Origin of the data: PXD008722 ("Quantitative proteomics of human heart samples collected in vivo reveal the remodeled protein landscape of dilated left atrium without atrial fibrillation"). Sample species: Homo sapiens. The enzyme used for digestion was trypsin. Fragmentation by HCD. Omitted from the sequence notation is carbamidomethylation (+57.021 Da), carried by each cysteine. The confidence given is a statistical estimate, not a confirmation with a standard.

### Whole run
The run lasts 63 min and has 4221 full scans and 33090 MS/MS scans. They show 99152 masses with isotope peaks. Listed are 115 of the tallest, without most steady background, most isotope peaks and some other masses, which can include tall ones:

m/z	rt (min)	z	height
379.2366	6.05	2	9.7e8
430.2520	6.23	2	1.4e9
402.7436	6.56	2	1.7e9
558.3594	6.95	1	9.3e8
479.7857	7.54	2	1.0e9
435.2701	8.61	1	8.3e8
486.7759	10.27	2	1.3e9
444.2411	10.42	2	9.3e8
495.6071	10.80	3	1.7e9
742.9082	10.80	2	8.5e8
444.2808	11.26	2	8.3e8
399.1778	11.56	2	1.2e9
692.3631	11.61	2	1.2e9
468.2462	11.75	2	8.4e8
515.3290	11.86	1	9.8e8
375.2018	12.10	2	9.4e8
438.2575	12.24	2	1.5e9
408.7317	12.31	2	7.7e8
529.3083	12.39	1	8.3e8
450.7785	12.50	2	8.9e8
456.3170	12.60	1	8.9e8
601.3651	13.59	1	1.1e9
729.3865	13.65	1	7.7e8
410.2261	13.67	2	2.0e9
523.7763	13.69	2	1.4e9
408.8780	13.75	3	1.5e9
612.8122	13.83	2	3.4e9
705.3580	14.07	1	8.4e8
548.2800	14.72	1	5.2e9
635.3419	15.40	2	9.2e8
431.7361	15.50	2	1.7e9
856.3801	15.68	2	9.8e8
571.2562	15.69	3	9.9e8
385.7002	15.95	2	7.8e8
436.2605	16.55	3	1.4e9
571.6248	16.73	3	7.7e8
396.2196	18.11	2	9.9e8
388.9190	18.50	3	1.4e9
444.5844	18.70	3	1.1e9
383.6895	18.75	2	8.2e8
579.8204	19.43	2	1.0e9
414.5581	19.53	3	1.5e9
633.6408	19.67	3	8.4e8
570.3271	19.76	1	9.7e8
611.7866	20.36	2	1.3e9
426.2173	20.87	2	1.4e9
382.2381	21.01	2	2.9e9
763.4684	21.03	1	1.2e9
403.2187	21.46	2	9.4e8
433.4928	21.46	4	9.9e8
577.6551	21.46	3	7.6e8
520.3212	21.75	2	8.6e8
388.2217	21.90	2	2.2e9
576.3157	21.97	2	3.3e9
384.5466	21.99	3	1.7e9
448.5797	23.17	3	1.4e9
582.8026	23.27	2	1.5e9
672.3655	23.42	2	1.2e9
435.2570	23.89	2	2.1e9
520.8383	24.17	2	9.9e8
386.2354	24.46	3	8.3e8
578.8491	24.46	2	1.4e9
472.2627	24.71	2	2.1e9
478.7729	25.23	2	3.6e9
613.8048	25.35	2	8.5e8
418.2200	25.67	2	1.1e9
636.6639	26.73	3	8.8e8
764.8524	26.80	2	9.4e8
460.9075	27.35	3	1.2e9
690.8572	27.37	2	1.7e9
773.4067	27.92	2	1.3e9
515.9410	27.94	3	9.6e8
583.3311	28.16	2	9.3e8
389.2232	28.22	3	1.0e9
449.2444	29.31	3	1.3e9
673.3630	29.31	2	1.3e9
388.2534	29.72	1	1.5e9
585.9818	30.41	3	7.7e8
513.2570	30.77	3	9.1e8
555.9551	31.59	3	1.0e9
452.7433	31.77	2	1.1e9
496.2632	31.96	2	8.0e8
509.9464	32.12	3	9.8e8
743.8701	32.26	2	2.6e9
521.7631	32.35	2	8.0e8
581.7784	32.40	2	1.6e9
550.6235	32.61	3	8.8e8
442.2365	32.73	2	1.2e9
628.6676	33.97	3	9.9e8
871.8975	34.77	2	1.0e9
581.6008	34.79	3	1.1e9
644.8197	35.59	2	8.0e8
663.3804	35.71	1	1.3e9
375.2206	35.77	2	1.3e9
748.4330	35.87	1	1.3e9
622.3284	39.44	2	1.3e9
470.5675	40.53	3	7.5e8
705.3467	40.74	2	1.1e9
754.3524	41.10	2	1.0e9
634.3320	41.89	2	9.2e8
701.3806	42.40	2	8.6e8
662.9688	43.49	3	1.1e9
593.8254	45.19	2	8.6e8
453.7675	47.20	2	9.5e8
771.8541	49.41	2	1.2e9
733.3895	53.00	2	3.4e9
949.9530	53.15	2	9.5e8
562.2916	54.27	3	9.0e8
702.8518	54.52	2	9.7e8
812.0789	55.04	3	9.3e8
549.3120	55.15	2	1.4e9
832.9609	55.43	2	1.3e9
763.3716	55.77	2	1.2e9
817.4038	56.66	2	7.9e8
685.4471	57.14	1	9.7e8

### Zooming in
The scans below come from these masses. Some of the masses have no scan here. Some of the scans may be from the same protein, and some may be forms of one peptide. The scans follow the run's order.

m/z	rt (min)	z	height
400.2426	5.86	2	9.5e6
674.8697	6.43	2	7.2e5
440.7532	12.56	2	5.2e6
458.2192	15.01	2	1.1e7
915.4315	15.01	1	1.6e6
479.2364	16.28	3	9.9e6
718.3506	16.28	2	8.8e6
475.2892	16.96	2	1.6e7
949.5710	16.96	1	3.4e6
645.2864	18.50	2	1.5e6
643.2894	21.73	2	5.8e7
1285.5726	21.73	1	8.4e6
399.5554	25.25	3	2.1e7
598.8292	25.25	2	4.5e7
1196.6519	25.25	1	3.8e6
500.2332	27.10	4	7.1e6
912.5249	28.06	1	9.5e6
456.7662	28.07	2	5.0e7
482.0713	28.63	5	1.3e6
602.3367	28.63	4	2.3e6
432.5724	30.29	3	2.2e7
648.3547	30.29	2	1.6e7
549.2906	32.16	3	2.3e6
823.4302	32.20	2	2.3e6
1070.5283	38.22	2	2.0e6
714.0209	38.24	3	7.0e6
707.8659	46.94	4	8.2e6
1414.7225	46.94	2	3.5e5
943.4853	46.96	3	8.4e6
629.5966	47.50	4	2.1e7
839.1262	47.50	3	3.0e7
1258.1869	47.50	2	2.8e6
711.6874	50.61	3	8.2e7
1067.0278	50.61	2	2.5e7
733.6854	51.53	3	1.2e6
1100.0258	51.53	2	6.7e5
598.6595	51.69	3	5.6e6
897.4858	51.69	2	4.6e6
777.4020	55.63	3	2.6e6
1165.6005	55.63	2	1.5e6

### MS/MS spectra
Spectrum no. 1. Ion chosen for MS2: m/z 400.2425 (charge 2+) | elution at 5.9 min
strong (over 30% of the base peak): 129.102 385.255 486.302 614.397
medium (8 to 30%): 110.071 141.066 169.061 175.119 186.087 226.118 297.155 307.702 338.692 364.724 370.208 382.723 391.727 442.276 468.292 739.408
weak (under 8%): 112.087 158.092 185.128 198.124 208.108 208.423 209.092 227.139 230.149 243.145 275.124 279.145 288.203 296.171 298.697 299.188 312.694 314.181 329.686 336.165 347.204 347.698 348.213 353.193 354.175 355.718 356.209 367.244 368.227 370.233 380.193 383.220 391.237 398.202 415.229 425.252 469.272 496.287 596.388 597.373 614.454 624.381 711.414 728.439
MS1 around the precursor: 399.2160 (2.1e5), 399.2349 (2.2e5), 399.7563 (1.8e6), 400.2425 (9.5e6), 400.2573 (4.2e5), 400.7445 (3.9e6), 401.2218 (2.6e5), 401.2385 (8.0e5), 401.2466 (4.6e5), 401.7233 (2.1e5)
Marked peaks: 175.119 (y1 +R) | 288.203 (y2 +I) | 385.255 (y3 +P) | 486.302 (y4 +T) | 614.397 (y5 +K) | 307.702 (y5++) | 728.439 (y6 +N) | 364.724 (y6++) | 186.087 (b2 +AN) | 314.181 (b3 +K) | 415.229 (b4 +T) | 367.244 (y3-H2O) | 368.227 (y3-NH3) | 468.292 (y4-H2O) | 469.272 (y4-NH3) | 596.388 (y5-H2O) | 597.373 (y5-NH3) | 298.697 (y5-H2O++) | 299.188 (y5-NH3++) | 711.414 (y6-NH3) | 355.718 (y6-H2O++) | 356.209 (y6-NH3++) | 169.061 (b2-NH3) | 296.171 (b3-H2O) | 297.155 (b3-NH3) | 398.202 (b4-NH3) | 158.092 (a2) | 391.237 (precursor-H2O++) | 391.727 (precursor-NH3++) | 230.149 (internal-KT) | 243.145 (internal-NK) | 112.087 (imm(R-NH3))
Likeliest peptide: ANKTPIR, probability 50%; else ANKTPLR, probability 50%
I/L variants: identical fragment masses.

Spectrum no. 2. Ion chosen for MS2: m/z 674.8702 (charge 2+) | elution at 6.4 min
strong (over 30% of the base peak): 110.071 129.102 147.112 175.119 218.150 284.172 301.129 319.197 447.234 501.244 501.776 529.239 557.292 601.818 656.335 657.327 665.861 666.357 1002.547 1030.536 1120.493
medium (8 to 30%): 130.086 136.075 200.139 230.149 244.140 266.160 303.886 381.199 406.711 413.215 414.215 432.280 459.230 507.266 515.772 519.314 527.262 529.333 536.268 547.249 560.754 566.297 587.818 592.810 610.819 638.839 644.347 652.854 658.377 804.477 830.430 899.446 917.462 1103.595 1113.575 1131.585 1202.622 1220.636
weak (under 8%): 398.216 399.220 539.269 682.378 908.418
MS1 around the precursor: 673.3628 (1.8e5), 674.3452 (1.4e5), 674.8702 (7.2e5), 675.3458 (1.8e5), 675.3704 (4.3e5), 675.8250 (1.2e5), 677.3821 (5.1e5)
Marked peaks: 147.112 (y1 +K) | 218.150 (y2 +A) | 319.197 (y3 +T) | 432.280 (y4 +I) | 519.314 (y5 +S) | 682.378 (y6 +Y) | 244.140 (b2 +RS) | 381.199 (b3 +H) | 539.269 (b5 +TG) | 830.430 (b7 +KY) | 917.462 (b8 +S) | 459.230 (b8++) | 1030.536 (b9 +I) | 515.772 (b9++) | 1131.585 (b10 +T) | 566.297 (b10++) | 1202.622 (b11 +A) | 601.818 (b11++) | 129.102 (y1-H2O) | 130.086 (y1-NH3) | 200.139 (y2-H2O) | 587.818 (y11-H2O++) | 406.711 (b7-H2O++) | 899.446 (b8-H2O) | 507.266 (b9-NH3++) | 1113.575 (b10-H2O) | 557.292 (b10-H2O++) | 592.810 (b11-H2O++) | 1002.547 (a9) | 1103.595 (a10) | 665.861 (precursor-H2O++) | 666.357 (precursor-NH3++) | 110.071 (imm(H)) | 136.075 (imm(Y))
Likeliest peptide: RSHTGKYSITAK, probability 99%

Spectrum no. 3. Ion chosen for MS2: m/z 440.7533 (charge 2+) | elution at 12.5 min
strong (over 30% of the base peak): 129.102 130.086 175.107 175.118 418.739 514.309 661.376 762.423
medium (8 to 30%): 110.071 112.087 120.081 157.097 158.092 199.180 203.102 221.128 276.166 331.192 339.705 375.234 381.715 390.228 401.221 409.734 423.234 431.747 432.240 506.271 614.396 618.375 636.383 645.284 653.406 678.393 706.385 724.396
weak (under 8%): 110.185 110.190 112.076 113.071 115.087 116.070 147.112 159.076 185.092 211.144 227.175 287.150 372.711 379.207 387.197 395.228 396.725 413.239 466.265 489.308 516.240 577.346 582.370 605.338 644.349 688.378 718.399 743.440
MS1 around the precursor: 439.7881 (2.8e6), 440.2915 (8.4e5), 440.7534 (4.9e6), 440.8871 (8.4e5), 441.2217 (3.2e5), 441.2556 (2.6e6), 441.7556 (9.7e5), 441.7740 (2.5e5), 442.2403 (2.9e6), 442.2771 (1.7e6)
Marked peaks: 175.118 (y1 +R) | 276.166 (y2 +T) | 375.234 (y3 +V) | 339.705 (y5++ +FR) | 390.228 (y6++ +T) | 203.102 (b2 +TT) | 506.271 (b4 +FR) | 605.338 (b5 +V) | 706.385 (b6 +T) | 158.092 (y1-NH3) | 514.309 (y4-NH3) | 661.376 (y5-NH3) | 331.192 (y5-NH3++) | 762.423 (y6-NH3) | 381.715 (y6-NH3++) | 185.092 (b2-H2O) | 688.378 (b6-H2O) | 175.107 (a2) | 577.346 (a5) | 678.393 (a6) | 431.747 (precursor-H2O++) | 432.240 (precursor-NH3++) | 112.087 (imm(R-NH3)) | 120.081 (imm(F))
Likeliest peptide: TTFRVTR, probability 95%

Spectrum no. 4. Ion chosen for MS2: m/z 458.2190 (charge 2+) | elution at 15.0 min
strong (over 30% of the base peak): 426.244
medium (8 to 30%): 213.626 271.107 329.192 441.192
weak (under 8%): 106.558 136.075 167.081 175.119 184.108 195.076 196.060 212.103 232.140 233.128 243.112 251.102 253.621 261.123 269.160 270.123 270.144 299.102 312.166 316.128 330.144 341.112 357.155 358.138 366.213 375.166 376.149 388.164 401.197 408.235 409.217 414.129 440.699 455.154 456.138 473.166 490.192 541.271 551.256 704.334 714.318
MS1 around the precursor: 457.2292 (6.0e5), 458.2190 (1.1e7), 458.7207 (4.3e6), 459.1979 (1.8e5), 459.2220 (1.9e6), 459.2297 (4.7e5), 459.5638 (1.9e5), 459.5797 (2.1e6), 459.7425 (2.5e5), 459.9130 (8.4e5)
Marked peaks: 175.119 (y1 +R) | 232.140 (y2 +G) | 329.192 (y3 +P) | 426.244 (y4 +P) | 213.626 (y4++) | 541.271 (y5 +D) | 704.334 (y6 +Y) | 401.197 (y7++ +P) | 212.103 (b2 +NP) | 375.166 (b3 +Y) | 490.192 (b4 +D) | 312.166 (y3-NH3) | 408.235 (y4-H2O) | 409.217 (y4-NH3) | 195.076 (b2-NH3) | 357.155 (b3-H2O) | 358.138 (b3-NH3) | 473.166 (b4-NH3) | 184.108 (a2) | 233.128 (internal-PY-CO) | 261.123 (internal-PY) | 376.149 (internal-PYD) | 136.075 (imm(Y))
Likeliest peptide: NPYDPPGR, probability 99%

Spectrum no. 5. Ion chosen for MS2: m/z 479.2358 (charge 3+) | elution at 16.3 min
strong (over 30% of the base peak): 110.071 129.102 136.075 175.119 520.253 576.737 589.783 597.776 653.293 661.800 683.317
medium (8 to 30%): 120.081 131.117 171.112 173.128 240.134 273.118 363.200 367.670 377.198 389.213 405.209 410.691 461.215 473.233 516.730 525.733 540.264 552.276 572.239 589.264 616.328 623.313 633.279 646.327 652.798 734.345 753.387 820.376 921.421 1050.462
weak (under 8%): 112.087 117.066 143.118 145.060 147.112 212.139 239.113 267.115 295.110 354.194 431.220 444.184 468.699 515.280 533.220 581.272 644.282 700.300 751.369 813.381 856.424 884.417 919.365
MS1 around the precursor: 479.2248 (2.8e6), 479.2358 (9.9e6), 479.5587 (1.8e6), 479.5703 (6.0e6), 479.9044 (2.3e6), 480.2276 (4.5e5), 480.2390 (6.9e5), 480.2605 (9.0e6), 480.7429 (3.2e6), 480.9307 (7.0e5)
Marked peaks: 175.119 (y1 +R) | 389.213 (y3 +VD) | 520.253 (y4 +M) | 683.317 (y5 +Y) | 820.376 (y6 +H) | 410.691 (y6++) | 921.421 (y7 +T) | 461.215 (y7++) | 1050.462 (y8 +E) | 525.733 (y8++) | 589.783 (y9++ +K) | 646.327 (y10++ +I) | 431.220 (y10+++) | 145.060 (b2 +GS) | 515.280 (b5 +IKE) | 616.328 (b6 +T) | 753.387 (b7 +H) | 377.198 (b7++) | 273.118 (y2-NH3) | 516.730 (y8-H2O++) | 581.272 (y9-NH3++) | 240.134 (b3-H2O) | 117.066 (a2) | 473.233 (precursor-H2O+++) | 239.113 (internal-TH) | 267.115 (internal-YM-CO) | 295.110 (internal-YM) | 110.071 (imm(H)) | 112.087 (imm(R-NH3)) | 136.075 (imm(Y))
Likeliest peptide: GSIKETHYMVDR, probability 99%

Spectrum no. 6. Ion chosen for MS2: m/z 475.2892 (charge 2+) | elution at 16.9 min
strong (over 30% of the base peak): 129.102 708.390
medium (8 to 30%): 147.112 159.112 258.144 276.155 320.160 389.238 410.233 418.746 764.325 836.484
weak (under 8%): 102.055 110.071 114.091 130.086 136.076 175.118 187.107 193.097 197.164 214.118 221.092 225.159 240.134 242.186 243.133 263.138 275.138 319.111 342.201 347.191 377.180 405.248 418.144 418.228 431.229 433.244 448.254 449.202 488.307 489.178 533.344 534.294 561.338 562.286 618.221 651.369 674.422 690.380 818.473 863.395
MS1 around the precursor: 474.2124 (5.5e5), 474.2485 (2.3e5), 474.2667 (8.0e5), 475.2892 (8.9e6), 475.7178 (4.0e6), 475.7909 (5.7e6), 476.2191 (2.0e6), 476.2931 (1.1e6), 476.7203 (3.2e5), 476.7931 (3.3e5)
Marked peaks: 147.112 (y1 +K) | 276.155 (y2 +E) | 389.238 (y3 +I) | 488.307 (y4 +V) | 651.369 (y5 +Y) | 708.390 (y6 +G) | 836.484 (y7 +K) | 418.746 (y7++) | 242.186 (b2 +IK) | 561.338 (b5 +GYV) | 674.422 (b6 +I) | 129.102 (y1-H2O) | 130.086 (y1-NH3) | 258.144 (y2-H2O) | 690.380 (y6-H2O) | 818.473 (y7-H2O) | 410.233 (y7-NH3++) | 225.159 (b2-NH3) | 533.344 (a5) | 193.097 (internal-GY-CO) | 221.092 (internal-GY) | 243.133 (internal-IE) | 263.138 (internal-YV) | 320.160 (internal-GYV) | 342.201 (internal-VIE) | 433.244 (internal-GYVI) | 448.254 (internal-KGYV) | 102.055 (imm(E)) | 136.076 (imm(Y))
Likeliest peptide: IKGYVIEK, probability 99%

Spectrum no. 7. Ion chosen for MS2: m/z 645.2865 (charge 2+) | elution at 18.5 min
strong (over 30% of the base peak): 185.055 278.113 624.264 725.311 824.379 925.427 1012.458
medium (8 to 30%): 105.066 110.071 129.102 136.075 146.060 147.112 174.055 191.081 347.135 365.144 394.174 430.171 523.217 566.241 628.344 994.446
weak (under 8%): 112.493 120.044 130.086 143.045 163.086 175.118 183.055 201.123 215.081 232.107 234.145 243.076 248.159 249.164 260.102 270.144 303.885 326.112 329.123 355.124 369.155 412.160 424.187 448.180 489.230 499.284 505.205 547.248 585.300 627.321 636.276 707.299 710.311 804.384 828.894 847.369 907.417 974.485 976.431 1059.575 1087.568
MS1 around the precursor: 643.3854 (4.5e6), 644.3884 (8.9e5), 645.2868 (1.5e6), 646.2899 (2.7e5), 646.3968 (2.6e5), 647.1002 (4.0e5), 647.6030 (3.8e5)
Marked peaks: 147.112 (y1 +K) | 234.145 (y2 +S) | 394.174 (y3 +C) | 523.217 (y4 +E) | 624.264 (y5 +T) | 725.311 (y6 +T) | 824.379 (y7 +V) | 925.427 (y8 +T) | 1012.458 (y9 +S) | 278.113 (b2 +SW(+3.99)) | 365.144 (b3 +S) | 129.102 (y1-H2O) | 130.086 (y1-NH3) | 505.205 (y4-H2O) | 707.299 (y6-H2O) | 907.417 (y8-H2O) | 994.446 (y9-H2O) | 260.102 (b2-H2O) | 347.135 (b3-H2O) | 448.180 (b4-H2O) | 547.248 (b5-H2O) | 636.276 (precursor-H2O++) | 201.123 (internal-TV)
Likeliest peptide: SW(+3.99)STVTTECSK, probability 90%

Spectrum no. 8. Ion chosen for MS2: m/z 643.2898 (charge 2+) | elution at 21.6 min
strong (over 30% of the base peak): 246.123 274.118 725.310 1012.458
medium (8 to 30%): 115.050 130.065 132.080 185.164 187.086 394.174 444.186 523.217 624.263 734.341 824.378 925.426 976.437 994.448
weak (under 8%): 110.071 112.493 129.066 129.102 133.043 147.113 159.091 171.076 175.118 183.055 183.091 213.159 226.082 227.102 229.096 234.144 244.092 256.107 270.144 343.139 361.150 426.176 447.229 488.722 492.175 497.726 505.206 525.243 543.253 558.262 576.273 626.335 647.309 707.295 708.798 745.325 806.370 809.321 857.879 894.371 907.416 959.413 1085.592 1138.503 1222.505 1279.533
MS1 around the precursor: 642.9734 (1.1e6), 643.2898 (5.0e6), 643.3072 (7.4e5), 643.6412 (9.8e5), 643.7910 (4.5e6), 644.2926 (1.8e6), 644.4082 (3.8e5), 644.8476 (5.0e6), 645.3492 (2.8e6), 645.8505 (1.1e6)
Against scan 7, this peptide measures about 3.99 Da lighter. Recurring here: scan 7's y2, y3, y4, y5, y6, y7, y8 and y9. Shifted by that mass: scan 7's b2 to 274.118, b3 to 361.150.
Marked peaks: 147.113 (y1 +K) | 234.144 (y2 +S) | 394.174 (y3 +C) | 523.217 (y4 +E) | 624.263 (y5 +T) | 725.310 (y6 +T) | 824.378 (y7 +V) | 925.426 (y8 +T) | 1012.458 (y9 +S) | 274.118 (b2 +SW) | 361.150 (b3 +S) | 129.102 (y1-H2O) | 505.206 (y4-H2O) | 707.295 (y6-H2O) | 806.370 (y7-H2O) | 907.416 (y8-H2O) | 994.448 (y9-H2O) | 497.726 (y9-H2O++) | 256.107 (b2-H2O) | 343.139 (b3-H2O) | 444.186 (b4-H2O) | 543.253 (b5-H2O) | 246.123 (a2) | 492.175 (internal-TTEC) | 133.043 (imm(C(cam))) | 159.091 (imm(W))
Likeliest peptide: SWSTVTTECSK, probability 99%

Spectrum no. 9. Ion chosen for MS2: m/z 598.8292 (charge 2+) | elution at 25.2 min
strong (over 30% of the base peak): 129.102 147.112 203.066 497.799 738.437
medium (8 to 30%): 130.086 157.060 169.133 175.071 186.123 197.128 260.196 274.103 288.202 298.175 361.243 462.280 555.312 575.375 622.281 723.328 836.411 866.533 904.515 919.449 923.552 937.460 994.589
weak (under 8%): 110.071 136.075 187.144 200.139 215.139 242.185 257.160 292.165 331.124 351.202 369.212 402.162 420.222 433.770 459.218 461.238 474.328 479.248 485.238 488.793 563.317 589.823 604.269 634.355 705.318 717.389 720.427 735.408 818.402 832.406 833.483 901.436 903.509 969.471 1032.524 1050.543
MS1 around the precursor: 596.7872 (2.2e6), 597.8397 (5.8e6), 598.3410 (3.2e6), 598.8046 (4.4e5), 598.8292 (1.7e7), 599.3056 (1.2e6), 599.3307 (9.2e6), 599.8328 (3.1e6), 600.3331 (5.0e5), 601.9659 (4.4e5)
Marked peaks: 147.112 (y1 +K) | 260.196 (y2 +L) | 361.243 (y3 +T) | 474.328 (y4 +I) | 575.375 (y5 +T) | 738.437 (y6 +Y) | 866.533 (y7 +K) | 433.770 (y7++) | 923.552 (y8 +G) | 462.280 (y8++) | 994.589 (y9 +A) | 497.799 (y9++) | 555.312 (y10++ +D) | 203.066 (b2 +SD) | 274.103 (b3 +A) | 331.124 (b4 +G) | 459.218 (b5 +K) | 622.281 (b6 +Y) | 723.328 (b7 +T) | 836.411 (b8 +I) | 937.460 (b9 +T) | 1050.543 (b10 +L) | 129.102 (y1-H2O) | 130.086 (y1-NH3) | 242.185 (y2-H2O) | 720.427 (y6-H2O) | 488.793 (y9-H2O++) | 604.269 (b6-H2O) | 705.318 (b7-H2O) | 818.402 (b8-H2O) | 919.449 (b9-H2O) | 1032.524 (b10-H2O) | 175.071 (a2) | 589.823 (precursor-H2O++) | 186.123 (internal-GK) | 187.144 (internal-TI-CO) | 197.128 (internal-TI-H2O) | 215.139 (internal-TI) | 257.160 (internal-AGK) | 292.165 (internal-KY) | 420.222 (internal-AGKY) | 479.248 (internal-YTIT) | 136.075 (imm(Y))
Likeliest peptide: SDAGKYTITLK, probability 99%

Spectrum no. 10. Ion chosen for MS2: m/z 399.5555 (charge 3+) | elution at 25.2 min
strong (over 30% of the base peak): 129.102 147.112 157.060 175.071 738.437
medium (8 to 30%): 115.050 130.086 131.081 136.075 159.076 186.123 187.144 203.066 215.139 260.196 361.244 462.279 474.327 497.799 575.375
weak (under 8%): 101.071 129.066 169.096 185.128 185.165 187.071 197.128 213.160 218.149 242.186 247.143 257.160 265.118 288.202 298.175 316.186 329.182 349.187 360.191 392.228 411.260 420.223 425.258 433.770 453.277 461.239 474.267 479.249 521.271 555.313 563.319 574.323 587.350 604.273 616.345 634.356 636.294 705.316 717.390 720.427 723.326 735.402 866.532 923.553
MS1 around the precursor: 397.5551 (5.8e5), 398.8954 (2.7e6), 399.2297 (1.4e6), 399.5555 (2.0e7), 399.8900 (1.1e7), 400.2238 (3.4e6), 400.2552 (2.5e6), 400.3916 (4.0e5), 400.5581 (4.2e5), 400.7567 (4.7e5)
Same neutral mass as scan 9, in a different charge state and at about the same time. The peaks in common include that scan's y5, y6, y7, y7++, y8, y8++, y9++ and y10++.
Marked peaks: 147.112 (y1 +K) | 260.196 (y2 +L) | 361.244 (y3 +T) | 474.327 (y4 +I) | 575.375 (y5 +T) | 738.437 (y6 +Y) | 866.532 (y7 +K) | 433.770 (y7++) | 923.553 (y8 +G) | 462.279 (y8++) | 497.799 (y9++ +A) | 555.313 (y10++ +D) | 203.066 (b2 +SD) | 723.326 (b7) | 129.102 (y1-H2O) | 130.086 (y1-NH3) | 242.186 (y2-H2O) | 720.427 (y6-H2O) | 425.258 (y7-NH3++) | 453.277 (y8-H2O++) | 604.273 (b6-H2O) | 705.316 (b7-H2O) | 175.071 (a2) | 101.071 (internal-AG-CO) | 129.066 (internal-AG) | 159.076 (internal-DA-CO) | 186.123 (internal-GK) | 187.071 (internal-DA) | 187.144 (internal-TI-CO) | 197.128 (internal-TI-H2O) | 215.139 (internal-TI) | 257.160 (internal-AGK) | 265.118 (internal-YT) | 298.175 (internal-TIT-H2O) | 316.186 (internal-TIT) | 349.187 (internal-GKY) | 420.223 (internal-AGKY) | 479.249 (internal-YTIT) | 136.075 (imm(Y))
Likeliest peptide: SDAGKYTITLK, probability 99%

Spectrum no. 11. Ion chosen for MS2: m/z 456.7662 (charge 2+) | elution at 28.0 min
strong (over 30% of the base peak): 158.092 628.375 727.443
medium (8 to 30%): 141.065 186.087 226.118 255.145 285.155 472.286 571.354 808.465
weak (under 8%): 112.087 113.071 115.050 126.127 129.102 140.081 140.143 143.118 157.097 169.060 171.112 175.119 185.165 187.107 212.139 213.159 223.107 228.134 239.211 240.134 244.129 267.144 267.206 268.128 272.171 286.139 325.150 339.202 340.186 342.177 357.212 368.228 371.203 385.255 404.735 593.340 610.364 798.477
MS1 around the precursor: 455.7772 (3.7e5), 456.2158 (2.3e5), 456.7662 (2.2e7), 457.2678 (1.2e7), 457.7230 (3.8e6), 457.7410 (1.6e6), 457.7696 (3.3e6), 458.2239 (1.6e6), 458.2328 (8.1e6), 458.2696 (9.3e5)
Marked peaks: 175.119 (y1 +R) | 272.171 (y2 +P) | 385.255 (y3 +L) | 472.286 (y4 +S) | 571.354 (y5 +V) | 628.375 (y6 +G) | 727.443 (y7 +V) | 798.477 (y8 +A) | 186.087 (b2 +NA) | 285.155 (b3 +V) | 342.177 (b4 +G) | 255.145 (y2-NH3) | 368.228 (y3-NH3) | 228.134 (y4-NH3++) | 610.364 (y6-H2O) | 169.060 (b2-NH3) | 267.144 (b3-H2O) | 268.128 (b3-NH3) | 325.150 (b4-NH3) | 158.092 (a2) | 129.102 (internal-VG-CO) | 143.118 (internal-AV-CO) | 157.097 (internal-VG) | 171.112 (internal-AV) | 187.107 (internal-VS) | 226.118 (internal-GVS-H2O) | 244.129 (internal-GVS) | 357.212 (internal-GVSL) | 112.087 (imm(R-NH3))
Likeliest peptide: NAVGVSLPR, probability 99%

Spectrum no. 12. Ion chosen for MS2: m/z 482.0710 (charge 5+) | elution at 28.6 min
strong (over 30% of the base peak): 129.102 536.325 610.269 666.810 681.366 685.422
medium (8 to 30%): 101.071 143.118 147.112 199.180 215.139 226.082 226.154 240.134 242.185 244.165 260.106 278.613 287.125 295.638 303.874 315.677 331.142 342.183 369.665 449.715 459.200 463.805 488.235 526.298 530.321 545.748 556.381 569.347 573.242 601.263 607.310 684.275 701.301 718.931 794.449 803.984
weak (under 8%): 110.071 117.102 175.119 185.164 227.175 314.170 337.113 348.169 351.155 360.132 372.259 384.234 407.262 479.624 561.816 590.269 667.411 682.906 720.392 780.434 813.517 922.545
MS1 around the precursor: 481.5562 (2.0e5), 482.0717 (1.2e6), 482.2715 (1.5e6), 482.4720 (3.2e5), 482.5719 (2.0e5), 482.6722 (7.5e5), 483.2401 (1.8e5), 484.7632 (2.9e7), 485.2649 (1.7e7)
Marked peaks: 147.112 (y1 +K) | 244.165 (y2 +P) | 372.259 (y3 +K) | 556.381 (y5 +AI) | 685.422 (y6 +E) | 813.517 (y7 +K) | 407.262 (y7++) | 463.805 (y8++ +L) | 718.931 (y13++) | 479.624 (y13+++) | 803.984 (y15++ +GI) | 536.325 (y15+++) | 569.347 (y16+++ +V) | 260.106 (b2 +VC) | 331.142 (b3 +A) | 459.200 (b4 +Q) | 573.242 (b5 +N) | 701.301 (b6 +Q) | 129.102 (y1-H2O) | 226.154 (y2-H2O) | 667.411 (y6-H2O) | 684.275 (b6-NH3) | 314.170 (internal-AEL) | 360.132 (internal-CAQ) | 384.234 (internal-GIGR) | 101.071 (imm(Q))
Likeliest peptide: VCAQNQVGIGRPAELKEAIKPK, probability 99%

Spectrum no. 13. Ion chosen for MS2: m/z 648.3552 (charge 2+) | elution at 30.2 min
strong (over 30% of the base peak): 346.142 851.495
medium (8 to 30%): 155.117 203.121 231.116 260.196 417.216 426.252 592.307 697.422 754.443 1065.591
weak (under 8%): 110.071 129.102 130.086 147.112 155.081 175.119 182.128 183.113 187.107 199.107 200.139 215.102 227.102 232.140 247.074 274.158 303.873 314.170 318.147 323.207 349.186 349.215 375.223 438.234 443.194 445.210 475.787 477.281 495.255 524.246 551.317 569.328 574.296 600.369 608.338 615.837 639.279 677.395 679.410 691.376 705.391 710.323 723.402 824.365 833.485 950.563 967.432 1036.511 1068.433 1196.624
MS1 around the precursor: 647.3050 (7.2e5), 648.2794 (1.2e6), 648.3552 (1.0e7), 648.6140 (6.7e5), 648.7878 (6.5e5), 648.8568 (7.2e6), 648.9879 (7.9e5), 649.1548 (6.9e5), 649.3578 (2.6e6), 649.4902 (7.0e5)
Marked peaks: 147.112 (y1 +K) | 260.196 (y2 +L) | 375.223 (y3 +D) | 600.369 (y5 +PK) | 697.422 (y6 +P) | 349.215 (y6++) | 754.443 (y7 +G) | 851.495 (y8 +P) | 426.252 (y8++) | 950.563 (y9 +V) | 475.787 (y9++) | 1065.591 (y10 +D) | 1196.624 (y11 +M) | 231.116 (b2 +VM) | 346.142 (b3 +D) | 445.210 (b4 +V) | 1036.511 (b10) | 129.102 (y1-H2O) | 130.086 (y1-NH3) | 679.410 (y6-H2O) | 833.485 (y8-H2O) | 203.121 (a2) | 318.147 (a3) | 417.216 (a4) | 155.081 (internal-PG) | 187.107 (internal-DV-CO) | 215.102 (internal-DV) | 247.074 (internal-MD) | 323.207 (internal-PPK) | 349.186 (internal-PGPP) | 438.234 (internal-PPKD) | 443.194 (internal-MDVP) | 477.281 (internal-PGPPK) | 551.317 (internal-PPKDL) | 592.307 (internal-PGPPKD)
Likeliest peptide: VMDVPGPPKDLK, probability 99%

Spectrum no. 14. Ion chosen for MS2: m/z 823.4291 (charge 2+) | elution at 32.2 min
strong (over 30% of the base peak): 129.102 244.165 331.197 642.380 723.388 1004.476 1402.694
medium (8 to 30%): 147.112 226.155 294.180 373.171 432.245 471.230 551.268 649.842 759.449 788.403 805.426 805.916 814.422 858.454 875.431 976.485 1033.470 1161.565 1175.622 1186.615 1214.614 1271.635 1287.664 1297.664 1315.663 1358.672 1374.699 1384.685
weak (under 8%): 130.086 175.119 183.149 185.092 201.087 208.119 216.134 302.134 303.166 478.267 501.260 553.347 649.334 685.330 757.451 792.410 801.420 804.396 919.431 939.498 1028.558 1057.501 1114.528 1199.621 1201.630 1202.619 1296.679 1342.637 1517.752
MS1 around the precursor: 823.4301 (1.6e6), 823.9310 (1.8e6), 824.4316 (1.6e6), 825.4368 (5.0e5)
Marked peaks: 147.112 (y1 +K) | 244.165 (y2 +P) | 331.197 (y3 +S) | 432.245 (y4 +T) | 642.380 (y6 +PL) | 858.454 (y8 +SE) | 1028.558 (y10 +GI) | 1175.622 (y11 +F) | 723.388 (y13++ +NR) | 201.087 (b2 +AE) | 471.230 (b4 +NR) | 788.403 (b7 +FGI) | 875.431 (b8 +S) | 1004.476 (b9 +E) | 551.268 (b10++ +P) | 1214.614 (b11 +L) | 1315.663 (b12 +T) | 1402.694 (b13 +S) | 129.102 (y1-H2O) | 130.086 (y1-NH3) | 226.155 (y2-H2O) | 649.334 (b12-H2O++) | 1384.685 (b13-H2O) | 976.485 (a9) | 1186.615 (a11) | 1287.664 (a12) | 1374.699 (a13) | 814.422 (precursor-H2O++) | 185.092 (internal-SP) | 649.842 (b12-H2O++ M+1)
Likeliest peptide: AENRFGISEPLTSPK, probability 99%

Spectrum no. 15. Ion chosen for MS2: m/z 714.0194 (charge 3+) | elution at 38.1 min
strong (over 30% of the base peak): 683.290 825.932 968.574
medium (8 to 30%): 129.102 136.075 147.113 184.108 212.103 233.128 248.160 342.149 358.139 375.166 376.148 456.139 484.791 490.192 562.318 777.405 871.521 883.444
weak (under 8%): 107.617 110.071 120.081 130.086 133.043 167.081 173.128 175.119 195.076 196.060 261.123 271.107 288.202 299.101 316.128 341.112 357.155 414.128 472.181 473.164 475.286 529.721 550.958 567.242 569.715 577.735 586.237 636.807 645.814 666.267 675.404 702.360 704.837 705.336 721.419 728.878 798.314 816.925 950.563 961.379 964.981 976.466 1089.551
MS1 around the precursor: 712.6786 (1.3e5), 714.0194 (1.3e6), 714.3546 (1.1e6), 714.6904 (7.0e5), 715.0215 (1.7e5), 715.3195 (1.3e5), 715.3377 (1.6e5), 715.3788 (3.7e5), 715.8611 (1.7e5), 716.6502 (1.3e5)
Against scan 4, this peptide measures about 1224.61 Da heavier. Recurring here: that scan's b2, b3 and b4. Moved by the same mass, divided by the ion's charge: scan 4's y4++ to 825.932 (y15++ here).
Marked peaks: 147.113 (y1 +K) | 248.160 (y2 +T) | 475.286 (y4 +NI) | 562.318 (y5 +S) | 675.404 (y6 +I) | 871.521 (y8 +PV) | 968.574 (y9 +P) | 484.791 (y9++) | 728.878 (y13++) | 777.405 (y14++ +P) | 825.932 (y15++ +P) | 883.444 (y16++ +D) | 964.981 (y17++ +Y) | 212.103 (b2 +NP) | 375.166 (b3 +Y) | 490.192 (b4 +D) | 129.102 (y1-H2O) | 130.086 (y1-NH3) | 950.563 (y9-H2O) | 816.925 (y15-H2O++) | 195.076 (b2-NH3) | 357.155 (b3-H2O) | 358.139 (b3-NH3) | 472.181 (b4-H2O) | 473.164 (b4-NH3) | 577.735 (b10-H2O++) | 184.108 (a2) | 233.128 (internal-PY-CO) | 261.123 (internal-PY) | 376.148 (internal-PYD) | 586.237 (internal-PGRCD) | 683.290 (internal-PPGRCD) | 133.043 (imm(C(cam))) | 136.075 (imm(Y))
Likeliest peptide: NPYDPPGRCDPPVISNITK, probability 99%

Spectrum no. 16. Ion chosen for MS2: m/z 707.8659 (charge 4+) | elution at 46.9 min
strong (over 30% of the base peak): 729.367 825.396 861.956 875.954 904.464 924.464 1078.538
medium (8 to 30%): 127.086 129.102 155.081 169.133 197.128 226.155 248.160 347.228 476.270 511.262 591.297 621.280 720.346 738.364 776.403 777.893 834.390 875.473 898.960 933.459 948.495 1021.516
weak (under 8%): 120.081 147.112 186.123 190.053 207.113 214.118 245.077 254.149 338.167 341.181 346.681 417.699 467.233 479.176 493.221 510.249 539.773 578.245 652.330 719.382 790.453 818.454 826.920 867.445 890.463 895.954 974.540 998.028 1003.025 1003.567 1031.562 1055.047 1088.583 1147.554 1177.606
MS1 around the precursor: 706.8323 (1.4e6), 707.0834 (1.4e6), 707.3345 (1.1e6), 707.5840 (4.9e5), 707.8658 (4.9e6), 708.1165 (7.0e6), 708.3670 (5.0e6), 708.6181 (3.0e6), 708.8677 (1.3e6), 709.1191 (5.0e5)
Marked peaks: 147.112 (y1 +K) | 248.160 (y2 +T) | 347.228 (y3 +V) | 476.270 (y4 +E) | 591.297 (y5 +D) | 738.364 (y6 +F) | 825.396 (y7 +S) | 924.464 (y8 +V) | 1021.516 (y9 +P) | 511.262 (y9++) | 1078.538 (y10 +G) | 539.773 (y10++) | 1177.606 (y11 +V) | 898.960 (y17++) | 948.495 (y18++ +V) | 998.028 (y19++ +V) | 1055.047 (y20++ +N) | 186.123 (b2 +KG) | 493.221 (b4 +FC) | 621.280 (b5 +Q) | 720.346 (b6 +V) | 834.390 (b7 +N) | 417.699 (b7++) | 933.459 (b8 +V) | 467.233 (b8++) | 1147.554 (b10 +VD) | 652.330 (b11++ +R) | 729.367 (b13++ +PG) | 777.893 (b14++ +P) | 875.954 (b16++ +PV) | 904.464 (b17++ +G) | 129.102 (y1-H2O) | 867.445 (b16-NH3++) | 895.954 (b17-NH3++) | 127.086 (internal-PG-CO) | 155.081 (internal-PG) | 169.133 (internal-PV-CO) | 197.128 (internal-PV) | 214.118 (internal-VN) | 245.077 (internal-DE) | 254.149 (internal-PVG) | 341.181 (internal-GPVS) | 479.176 (internal-SFDE) | 120.081 (imm(F))
Likeliest peptide: KGFCQVNVVDRPGPPVGPVSFDEVTK, probability 99%

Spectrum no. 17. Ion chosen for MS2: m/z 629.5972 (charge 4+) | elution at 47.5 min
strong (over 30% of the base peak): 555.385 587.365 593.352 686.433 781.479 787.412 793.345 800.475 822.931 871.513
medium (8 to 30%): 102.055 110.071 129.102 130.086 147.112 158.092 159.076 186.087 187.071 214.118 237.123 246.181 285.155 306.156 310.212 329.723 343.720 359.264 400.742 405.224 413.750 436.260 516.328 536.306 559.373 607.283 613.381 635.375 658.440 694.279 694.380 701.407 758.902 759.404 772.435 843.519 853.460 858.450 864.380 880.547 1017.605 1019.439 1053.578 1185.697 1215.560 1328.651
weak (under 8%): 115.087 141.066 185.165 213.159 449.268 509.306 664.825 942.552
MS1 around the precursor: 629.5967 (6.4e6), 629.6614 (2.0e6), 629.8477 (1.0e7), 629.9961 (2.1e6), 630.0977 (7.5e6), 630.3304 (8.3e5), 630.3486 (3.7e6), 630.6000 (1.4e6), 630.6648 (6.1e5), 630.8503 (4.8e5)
Marked peaks: 147.112 (y1 +K) | 246.181 (y2 +V) | 359.264 (y3 +L) | 555.385 (y5 +PV) | 781.479 (y7 +PE) | 880.547 (y8 +V) | 1017.605 (y9 +H) | 509.306 (y9++) | 1185.697 (y11 +PA) | 593.352 (y11++) | 694.380 (y13++ +SD) | 758.902 (y14++ +E) | 787.412 (y15++ +G) | 822.931 (y16++ +A) | 858.450 (y17++ +A) | 516.328 (b4) | 587.365 (b5 +A) | 686.433 (b6 +V) | 343.720 (b6++) | 800.475 (b7 +N) | 400.742 (b7++) | 871.513 (b8 +A) | 436.260 (b8++) | 942.552 (b9 +A) | 129.102 (y1-H2O) | 130.086 (y1-NH3) | 559.373 (a5) | 658.440 (a6) | 843.519 (a8) | 158.092 (internal-NA-CO) | 159.076 (internal-GE-CO) | 185.165 (internal-VL-CO) | 186.087 (internal-NA) | 187.071 (internal-GE) | 213.159 (internal-VL) | 214.118 (internal-VN) | 285.155 (internal-AVN) | 306.156 (internal-PAH) | 310.212 (internal-PVL) | 405.224 (internal-PAHV) | 536.306 (internal-PEPVL) | 635.375 (internal-PEPVLV) | 102.055 (imm(E)) | 110.071 (imm(H)) | 759.404 (y14++ M+1)
Likeliest peptide: FRVLAVNAAGESDPAHVPEPVLVK, probability 99%

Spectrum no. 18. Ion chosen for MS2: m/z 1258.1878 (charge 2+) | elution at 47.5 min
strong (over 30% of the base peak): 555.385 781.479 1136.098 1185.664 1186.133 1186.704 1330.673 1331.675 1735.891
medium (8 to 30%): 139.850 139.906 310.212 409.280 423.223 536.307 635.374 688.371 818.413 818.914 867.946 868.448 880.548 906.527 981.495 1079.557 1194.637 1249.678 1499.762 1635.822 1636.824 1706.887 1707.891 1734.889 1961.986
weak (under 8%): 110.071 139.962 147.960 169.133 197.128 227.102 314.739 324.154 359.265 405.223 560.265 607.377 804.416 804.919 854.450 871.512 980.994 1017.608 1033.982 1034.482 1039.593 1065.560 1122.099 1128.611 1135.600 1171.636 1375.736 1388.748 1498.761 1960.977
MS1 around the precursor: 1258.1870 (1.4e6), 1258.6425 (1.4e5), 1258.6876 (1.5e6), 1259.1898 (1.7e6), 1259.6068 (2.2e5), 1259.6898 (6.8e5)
Same neutral mass as scan 17, in a different charge state and at about the same time. The peaks in common include that scan's b8, y3, y5, y7, y8 and y9.
Marked peaks: 359.265 (y3 +LVK) | 555.385 (y5 +PV) | 781.479 (y7 +PE) | 880.548 (y8 +V) | 1017.608 (y9 +H) | 871.512 (b8) | 1128.611 (b11 +AGE) | 1330.673 (b13 +SD) | 1498.761 (b15 +PA) | 1635.822 (b16 +H) | 818.413 (b16++) | 1734.889 (b17 +V) | 867.946 (b17++) | 1960.977 (b19 +PE) | 980.994 (b19++) | 1135.600 (b22++ +PVL) | 1499.762 (y14-NH3) | 1706.887 (a17) | 1249.678 (precursor-NH3++) | 310.212 (internal-PVL) | 324.154 (internal-PEP) | 405.223 (internal-PAHV) | 409.280 (internal-PVLV) | 423.223 (internal-VPEP) | 536.307 (internal-PEPVL) | 635.374 (internal-PEPVLV) | 110.071 (imm(H)) | 1331.675 (b13 M+1) | 1636.824 (b16 M+1)
Likeliest peptide: FRVLAVNAAGESDPAHVPEPVLVK, probability 90%

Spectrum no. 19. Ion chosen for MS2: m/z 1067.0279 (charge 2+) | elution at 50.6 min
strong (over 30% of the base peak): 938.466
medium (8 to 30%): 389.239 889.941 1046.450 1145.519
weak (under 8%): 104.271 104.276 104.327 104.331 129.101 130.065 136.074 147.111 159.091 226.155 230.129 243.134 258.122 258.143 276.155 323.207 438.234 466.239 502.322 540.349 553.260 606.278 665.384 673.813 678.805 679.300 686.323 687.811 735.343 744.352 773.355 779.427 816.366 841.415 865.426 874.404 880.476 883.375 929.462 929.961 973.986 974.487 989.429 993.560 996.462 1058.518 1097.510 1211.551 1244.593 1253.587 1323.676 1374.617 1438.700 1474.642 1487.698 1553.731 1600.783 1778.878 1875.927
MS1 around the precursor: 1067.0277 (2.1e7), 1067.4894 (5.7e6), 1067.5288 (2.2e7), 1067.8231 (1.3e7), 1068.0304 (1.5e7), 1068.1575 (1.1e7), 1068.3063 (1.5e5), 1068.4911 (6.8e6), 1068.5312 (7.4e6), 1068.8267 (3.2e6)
Marked peaks: 147.111 (y1 +K) | 276.155 (y2 +E) | 389.239 (y3 +L) | 502.322 (y4 +I) | 665.384 (y5 +Y) | 779.427 (y6 +N) | 880.476 (y7 +T) | 993.560 (y8 +I) | 1323.676 (y12) | 1438.700 (y13 +D) | 1553.731 (y14 +D) | 841.415 (y15++ +K) | 1778.878 (y16 +P) | 889.941 (y16++) | 1875.927 (y17 +P) | 938.466 (y17++) | 973.986 (y18++ +A) | 258.122 (b2 +WA) | 1253.587 (b12) | 816.366 (b15++ +TNY) | 129.101 (y1-H2O) | 258.143 (y2-H2O) | 929.961 (y17-NH3++) | 230.129 (a2) | 1058.518 (precursor-NH3++) | 226.155 (internal-PK) | 243.134 (internal-EI) | 323.207 (internal-PPK) | 438.234 (internal-PPKD) | 553.260 (internal-PPKDD) | 136.074 (imm(Y)) | 159.091 (imm(W)) | 974.487 (y18++ M+1)
Likeliest peptide: WAPPKDDGGSEITNYILEK, probability 99%

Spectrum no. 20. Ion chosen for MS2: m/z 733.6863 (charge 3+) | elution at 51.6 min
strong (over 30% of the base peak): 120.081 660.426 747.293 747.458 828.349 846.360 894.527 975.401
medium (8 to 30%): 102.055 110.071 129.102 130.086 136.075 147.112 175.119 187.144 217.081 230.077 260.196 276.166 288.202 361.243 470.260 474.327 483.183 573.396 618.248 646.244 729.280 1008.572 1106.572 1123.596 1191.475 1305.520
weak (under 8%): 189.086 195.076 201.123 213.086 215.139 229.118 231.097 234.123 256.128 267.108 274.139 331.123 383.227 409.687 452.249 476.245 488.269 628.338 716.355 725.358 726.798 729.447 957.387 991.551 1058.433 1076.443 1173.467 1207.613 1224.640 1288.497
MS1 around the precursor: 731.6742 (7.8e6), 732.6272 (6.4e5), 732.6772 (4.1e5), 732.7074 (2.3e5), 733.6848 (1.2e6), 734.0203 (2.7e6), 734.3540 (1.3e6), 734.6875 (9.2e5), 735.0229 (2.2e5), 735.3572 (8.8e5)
Marked peaks: 147.112 (y1 +K) | 260.196 (y2 +I) | 361.243 (y3 +T) | 474.327 (y4 +L) | 573.396 (y5 +V) | 660.426 (y6 +S) | 747.458 (y7 +S) | 894.527 (y8 +F) | 1008.572 (y9 +N) | 1123.596 (y10 +D) | 1224.640 (y11 +T) | 217.081 (b2 +TD) | 483.183 (b4 +EH) | 646.244 (b5 +Y) | 747.293 (b6 +T) | 846.360 (b7 +V) | 975.401 (b8 +E) | 1076.443 (b9 +T) | 1191.475 (b10 +D) | 1305.520 (b11 +N) | 726.798 (b12++ +F) | 129.102 (y1-H2O) | 130.086 (y1-NH3) | 729.447 (y7-H2O) | 991.551 (y9-NH3) | 1106.572 (y10-NH3) | 1207.613 (y11-NH3) | 729.280 (b6-H2O) | 828.349 (b7-H2O) | 957.387 (b8-H2O) | 1058.433 (b9-H2O) | 1173.467 (b10-H2O) | 1288.497 (b11-NH3) | 189.086 (a2) | 618.248 (a5) | 187.144 (internal-LT-CO) | 201.123 (internal-TV) | 213.086 (internal-ET-H2O) | 215.139 (internal-LT) | 229.118 (internal-VE) | 230.077 (internal-DN) | 231.097 (internal-ET) | 256.128 (internal-SSV-H2O) | 267.108 (internal-EH) | 274.139 (internal-SSV) | 331.123 (internal-TDN) | 102.055 (imm(E)) | 110.071 (imm(H)) | 120.081 (imm(F)) | 136.075 (imm(Y))
Likeliest peptide: TDEHYTVETDNFSSVLTIK, probability 99%

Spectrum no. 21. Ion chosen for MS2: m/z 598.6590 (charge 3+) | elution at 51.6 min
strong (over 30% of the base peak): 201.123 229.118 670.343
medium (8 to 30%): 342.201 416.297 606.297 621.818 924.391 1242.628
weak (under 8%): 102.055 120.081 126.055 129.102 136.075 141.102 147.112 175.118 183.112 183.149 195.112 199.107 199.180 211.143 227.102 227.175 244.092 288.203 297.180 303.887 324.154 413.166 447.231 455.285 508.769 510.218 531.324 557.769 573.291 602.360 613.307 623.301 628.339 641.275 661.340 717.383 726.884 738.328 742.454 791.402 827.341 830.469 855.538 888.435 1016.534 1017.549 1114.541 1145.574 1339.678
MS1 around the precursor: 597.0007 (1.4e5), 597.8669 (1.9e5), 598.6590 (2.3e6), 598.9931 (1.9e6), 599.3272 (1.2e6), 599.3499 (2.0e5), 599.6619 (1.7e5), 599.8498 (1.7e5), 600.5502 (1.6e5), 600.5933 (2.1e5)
Marked peaks: 147.112 (y1 +K) | 416.297 (y3 +LR) | 531.324 (y4 +D) | 602.360 (y5 +A) | 717.383 (y6 +D) | 830.469 (y7 +L) | 1016.534 (y9 +GE) | 508.769 (y9++) | 1145.574 (y10 +E) | 573.291 (y10++) | 1242.628 (y11 +P) | 621.818 (y11++) | 1339.678 (y12 +P) | 670.343 (y12++) | 726.884 (y13++ +I) | 229.118 (b2 +DI) | 342.201 (b3 +L) | 455.285 (b4 +I) | 129.102 (y1-H2O) | 613.307 (y11-NH3++) | 661.340 (y12-H2O++) | 201.123 (a2) | 183.149 (internal-IP-CO) | 195.112 (internal-PP) | 199.107 (internal-PE-CO) | 199.180 (internal-IL-CO) | 211.143 (internal-IP) | 227.102 (internal-PE) | 227.175 (internal-IL) | 324.154 (internal-PPE) | 413.166 (internal-PEGE) | 510.218 (internal-PPEGE) | 623.301 (internal-PPEGEL) | 641.275 (internal-PEGELD) | 102.055 (imm(E))
Likeliest peptide: DILIPPEGELDADLRK, probability 99%

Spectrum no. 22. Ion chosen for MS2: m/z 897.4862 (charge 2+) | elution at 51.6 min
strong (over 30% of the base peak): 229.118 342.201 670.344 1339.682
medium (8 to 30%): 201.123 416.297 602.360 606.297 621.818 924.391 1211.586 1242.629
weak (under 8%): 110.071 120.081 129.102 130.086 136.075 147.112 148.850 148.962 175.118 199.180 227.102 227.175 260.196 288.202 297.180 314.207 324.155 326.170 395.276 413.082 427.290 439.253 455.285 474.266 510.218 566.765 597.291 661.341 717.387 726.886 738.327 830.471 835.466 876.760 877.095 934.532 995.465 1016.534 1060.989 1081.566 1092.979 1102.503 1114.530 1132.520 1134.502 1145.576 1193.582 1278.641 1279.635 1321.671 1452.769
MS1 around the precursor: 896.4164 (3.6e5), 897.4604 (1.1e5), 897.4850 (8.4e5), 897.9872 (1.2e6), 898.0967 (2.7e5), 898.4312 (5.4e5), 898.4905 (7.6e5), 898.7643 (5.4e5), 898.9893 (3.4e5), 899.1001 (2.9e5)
The same neutral mass as scan 21, at another charge and at about the same time. Shared peaks include scan 21's y7, y9, y10, y11, y11++, y12, y12++ and y13++.
Marked peaks: 147.112 (y1 +K) | 416.297 (y3 +LR) | 602.360 (y5 +AD) | 717.387 (y6 +D) | 830.471 (y7 +L) | 1016.534 (y9 +GE) | 1145.576 (y10 +E) | 1242.629 (y11 +P) | 621.818 (y11++) | 1339.682 (y12 +P) | 670.344 (y12++) | 1452.769 (y13 +I) | 726.886 (y13++) | 229.118 (b2 +DI) | 342.201 (b3 +L) | 455.285 (b4 +I) | 129.102 (y1-H2O) | 130.086 (y1-NH3) | 1321.671 (y12-H2O) | 661.341 (y12-H2O++) | 201.123 (a2) | 314.207 (a3) | 427.290 (a4) | 199.180 (internal-IL-CO) | 227.102 (internal-PE) | 227.175 (internal-IL) | 324.155 (internal-PPE) | 510.218 (internal-PPEGE)
Likeliest peptide: DILIPPEGELDADLRK, probability 99%

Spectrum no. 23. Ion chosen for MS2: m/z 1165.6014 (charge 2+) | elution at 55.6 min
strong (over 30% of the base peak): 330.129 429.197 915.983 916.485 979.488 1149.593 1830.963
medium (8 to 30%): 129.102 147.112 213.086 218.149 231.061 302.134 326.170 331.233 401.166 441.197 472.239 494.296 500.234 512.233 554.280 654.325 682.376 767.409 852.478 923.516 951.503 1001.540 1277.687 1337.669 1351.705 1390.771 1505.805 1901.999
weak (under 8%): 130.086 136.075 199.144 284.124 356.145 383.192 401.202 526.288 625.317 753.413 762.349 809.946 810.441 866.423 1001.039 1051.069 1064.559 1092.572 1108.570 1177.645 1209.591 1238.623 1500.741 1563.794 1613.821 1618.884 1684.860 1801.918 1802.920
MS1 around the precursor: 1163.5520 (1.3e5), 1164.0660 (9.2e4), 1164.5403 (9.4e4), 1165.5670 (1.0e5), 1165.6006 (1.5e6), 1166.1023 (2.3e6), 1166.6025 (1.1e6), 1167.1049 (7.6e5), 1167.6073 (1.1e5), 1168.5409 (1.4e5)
Marked peaks: 147.112 (y1 +K) | 218.149 (y2 +A) | 331.233 (y3 +L) | 494.296 (y4 +Y) | 654.325 (y5 +C) | 767.409 (y6 +L) | 979.488 (y8 +PD) | 1092.572 (y9 +L) | 1149.593 (y10 +G) | 1277.687 (y11 +K) | 1390.771 (y12 +L) | 1505.805 (y13 +D) | 1618.884 (y14 +L) | 809.946 (y14++) | 1830.963 (y16 +PD) | 915.983 (y16++) | 1901.999 (y17 +A) | 951.503 (y17++) | 1001.039 (y18++ +V) | 231.061 (b2 +DD) | 330.129 (b3 +V) | 429.197 (b4 +V) | 500.234 (b5 +A) | 1238.623 (b12) | 1351.705 (b13 +L) | 1563.794 (b15 +PD) | 129.102 (y1-H2O) | 130.086 (y1-NH3) | 302.134 (a3) | 401.202 (a4) | 472.239 (a5) | 199.144 (internal-VV) | 213.086 (internal-PD) | 284.124 (internal-APD) | 326.170 (internal-PDL) | 383.192 (internal-VAPD) | 441.197 (internal-PDLD) | 554.280 (internal-PDLDL) | 682.376 (internal-PDLDLK) | 762.349 (internal-PDLCYL) | 136.075 (imm(Y)) | 810.441 (y14++ M+1) | 916.485 (y16++ M+1) | 1001.540 (y18++ M+1)
Likeliest peptide: DDVVAPDLDLKGLPDLCYLAK, probability 99%

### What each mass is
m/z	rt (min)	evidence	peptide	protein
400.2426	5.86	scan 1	ANKTPIR (I or L uncertain)	TTN (or a close relative)
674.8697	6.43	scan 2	RSHTGKYSITAK	TTN
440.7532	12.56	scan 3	TTFRVTR	TTN
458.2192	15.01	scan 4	NPYDPPGR	TTN
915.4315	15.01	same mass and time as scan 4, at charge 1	NPYDPPGR	TTN
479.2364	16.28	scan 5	GSIKETHYMVDR	TTN
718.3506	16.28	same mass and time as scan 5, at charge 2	GSIKETHYMVDR	TTN
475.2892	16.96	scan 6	IKGYVIEK	TTN
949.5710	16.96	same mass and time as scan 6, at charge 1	IKGYVIEK	TTN
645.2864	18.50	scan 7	SW(+3.99)STVTTECSK	TTN
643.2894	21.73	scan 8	SWSTVTTECSK	TTN
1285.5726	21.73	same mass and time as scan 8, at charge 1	SWSTVTTECSK	TTN
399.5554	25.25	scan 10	SDAGKYTITLK	TTN
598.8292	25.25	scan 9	SDAGKYTITLK	TTN
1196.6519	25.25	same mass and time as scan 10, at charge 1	SDAGKYTITLK	TTN
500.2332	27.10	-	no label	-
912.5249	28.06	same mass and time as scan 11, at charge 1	NAVGVSLPR	TTN
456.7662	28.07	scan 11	NAVGVSLPR	TTN
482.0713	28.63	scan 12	VCAQNQVGIGRPAELKEAIKPK	TTN
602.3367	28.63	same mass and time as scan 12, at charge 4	VCAQNQVGIGRPAELKEAIKPK	TTN
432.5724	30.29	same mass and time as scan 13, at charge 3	VMDVPGPPKDLK	TTN
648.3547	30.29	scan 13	VMDVPGPPKDLK	TTN
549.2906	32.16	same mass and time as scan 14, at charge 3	AENRFGISEPLTSPK	TTN
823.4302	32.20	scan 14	AENRFGISEPLTSPK	TTN
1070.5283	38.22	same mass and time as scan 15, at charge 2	NPYDPPGRCDPPVISNITK	TTN
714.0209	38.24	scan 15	NPYDPPGRCDPPVISNITK	TTN
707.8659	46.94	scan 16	KGFCQVNVVDRPGPPVGPVSFDEVTK	TTN
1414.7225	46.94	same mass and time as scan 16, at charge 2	KGFCQVNVVDRPGPPVGPVSFDEVTK	TTN
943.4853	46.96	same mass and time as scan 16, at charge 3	KGFCQVNVVDRPGPPVGPVSFDEVTK	TTN
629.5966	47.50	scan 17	FRVLAVNAAGESDPAHVPEPVLVK	TTN
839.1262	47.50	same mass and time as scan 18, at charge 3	FRVLAVNAAGESDPAHVPEPVLVK	TTN
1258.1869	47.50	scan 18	FRVLAVNAAGESDPAHVPEPVLVK	TTN
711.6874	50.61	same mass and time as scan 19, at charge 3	WAPPKDDGGSEITNYILEK	TTN
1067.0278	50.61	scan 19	WAPPKDDGGSEITNYILEK	TTN
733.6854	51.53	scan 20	TDEHYTVETDNFSSVLTIK	TTN
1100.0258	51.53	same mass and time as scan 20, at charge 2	TDEHYTVETDNFSSVLTIK	TTN
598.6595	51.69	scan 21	DILIPPEGELDADLRK	TTN
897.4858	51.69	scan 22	DILIPPEGELDADLRK	TTN
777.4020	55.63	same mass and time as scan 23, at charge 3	DDVVAPDLDLKGLPDLCYLAK	TTN
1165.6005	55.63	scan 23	DDVVAPDLDLKGLPDLCYLAK	TTN

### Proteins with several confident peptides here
- Scans 1, 2, 3, 4, 5, 6, 7, 8, 9, 10, 11, 12, 13, 14, 15, 16, 17, 18, 19, 20, 21, 22 and 23: 19 peptides of Titin (TTN, Q8WZ42). These scans cover residues 16810-16821, 16835-16846, 16870-16877, 17828-17853, 18114-18137, 18480-18498, 19080-19091, 19504-19525, 19804-19812, 19995-20009, 20410-20428, 20613-20628, 20759-20769, 20902-20922, 20975-20985, 21024-21042, 21060-21066 and 21152-21158 of its 34350 residues. 1 of the peptides could also come from a close relative.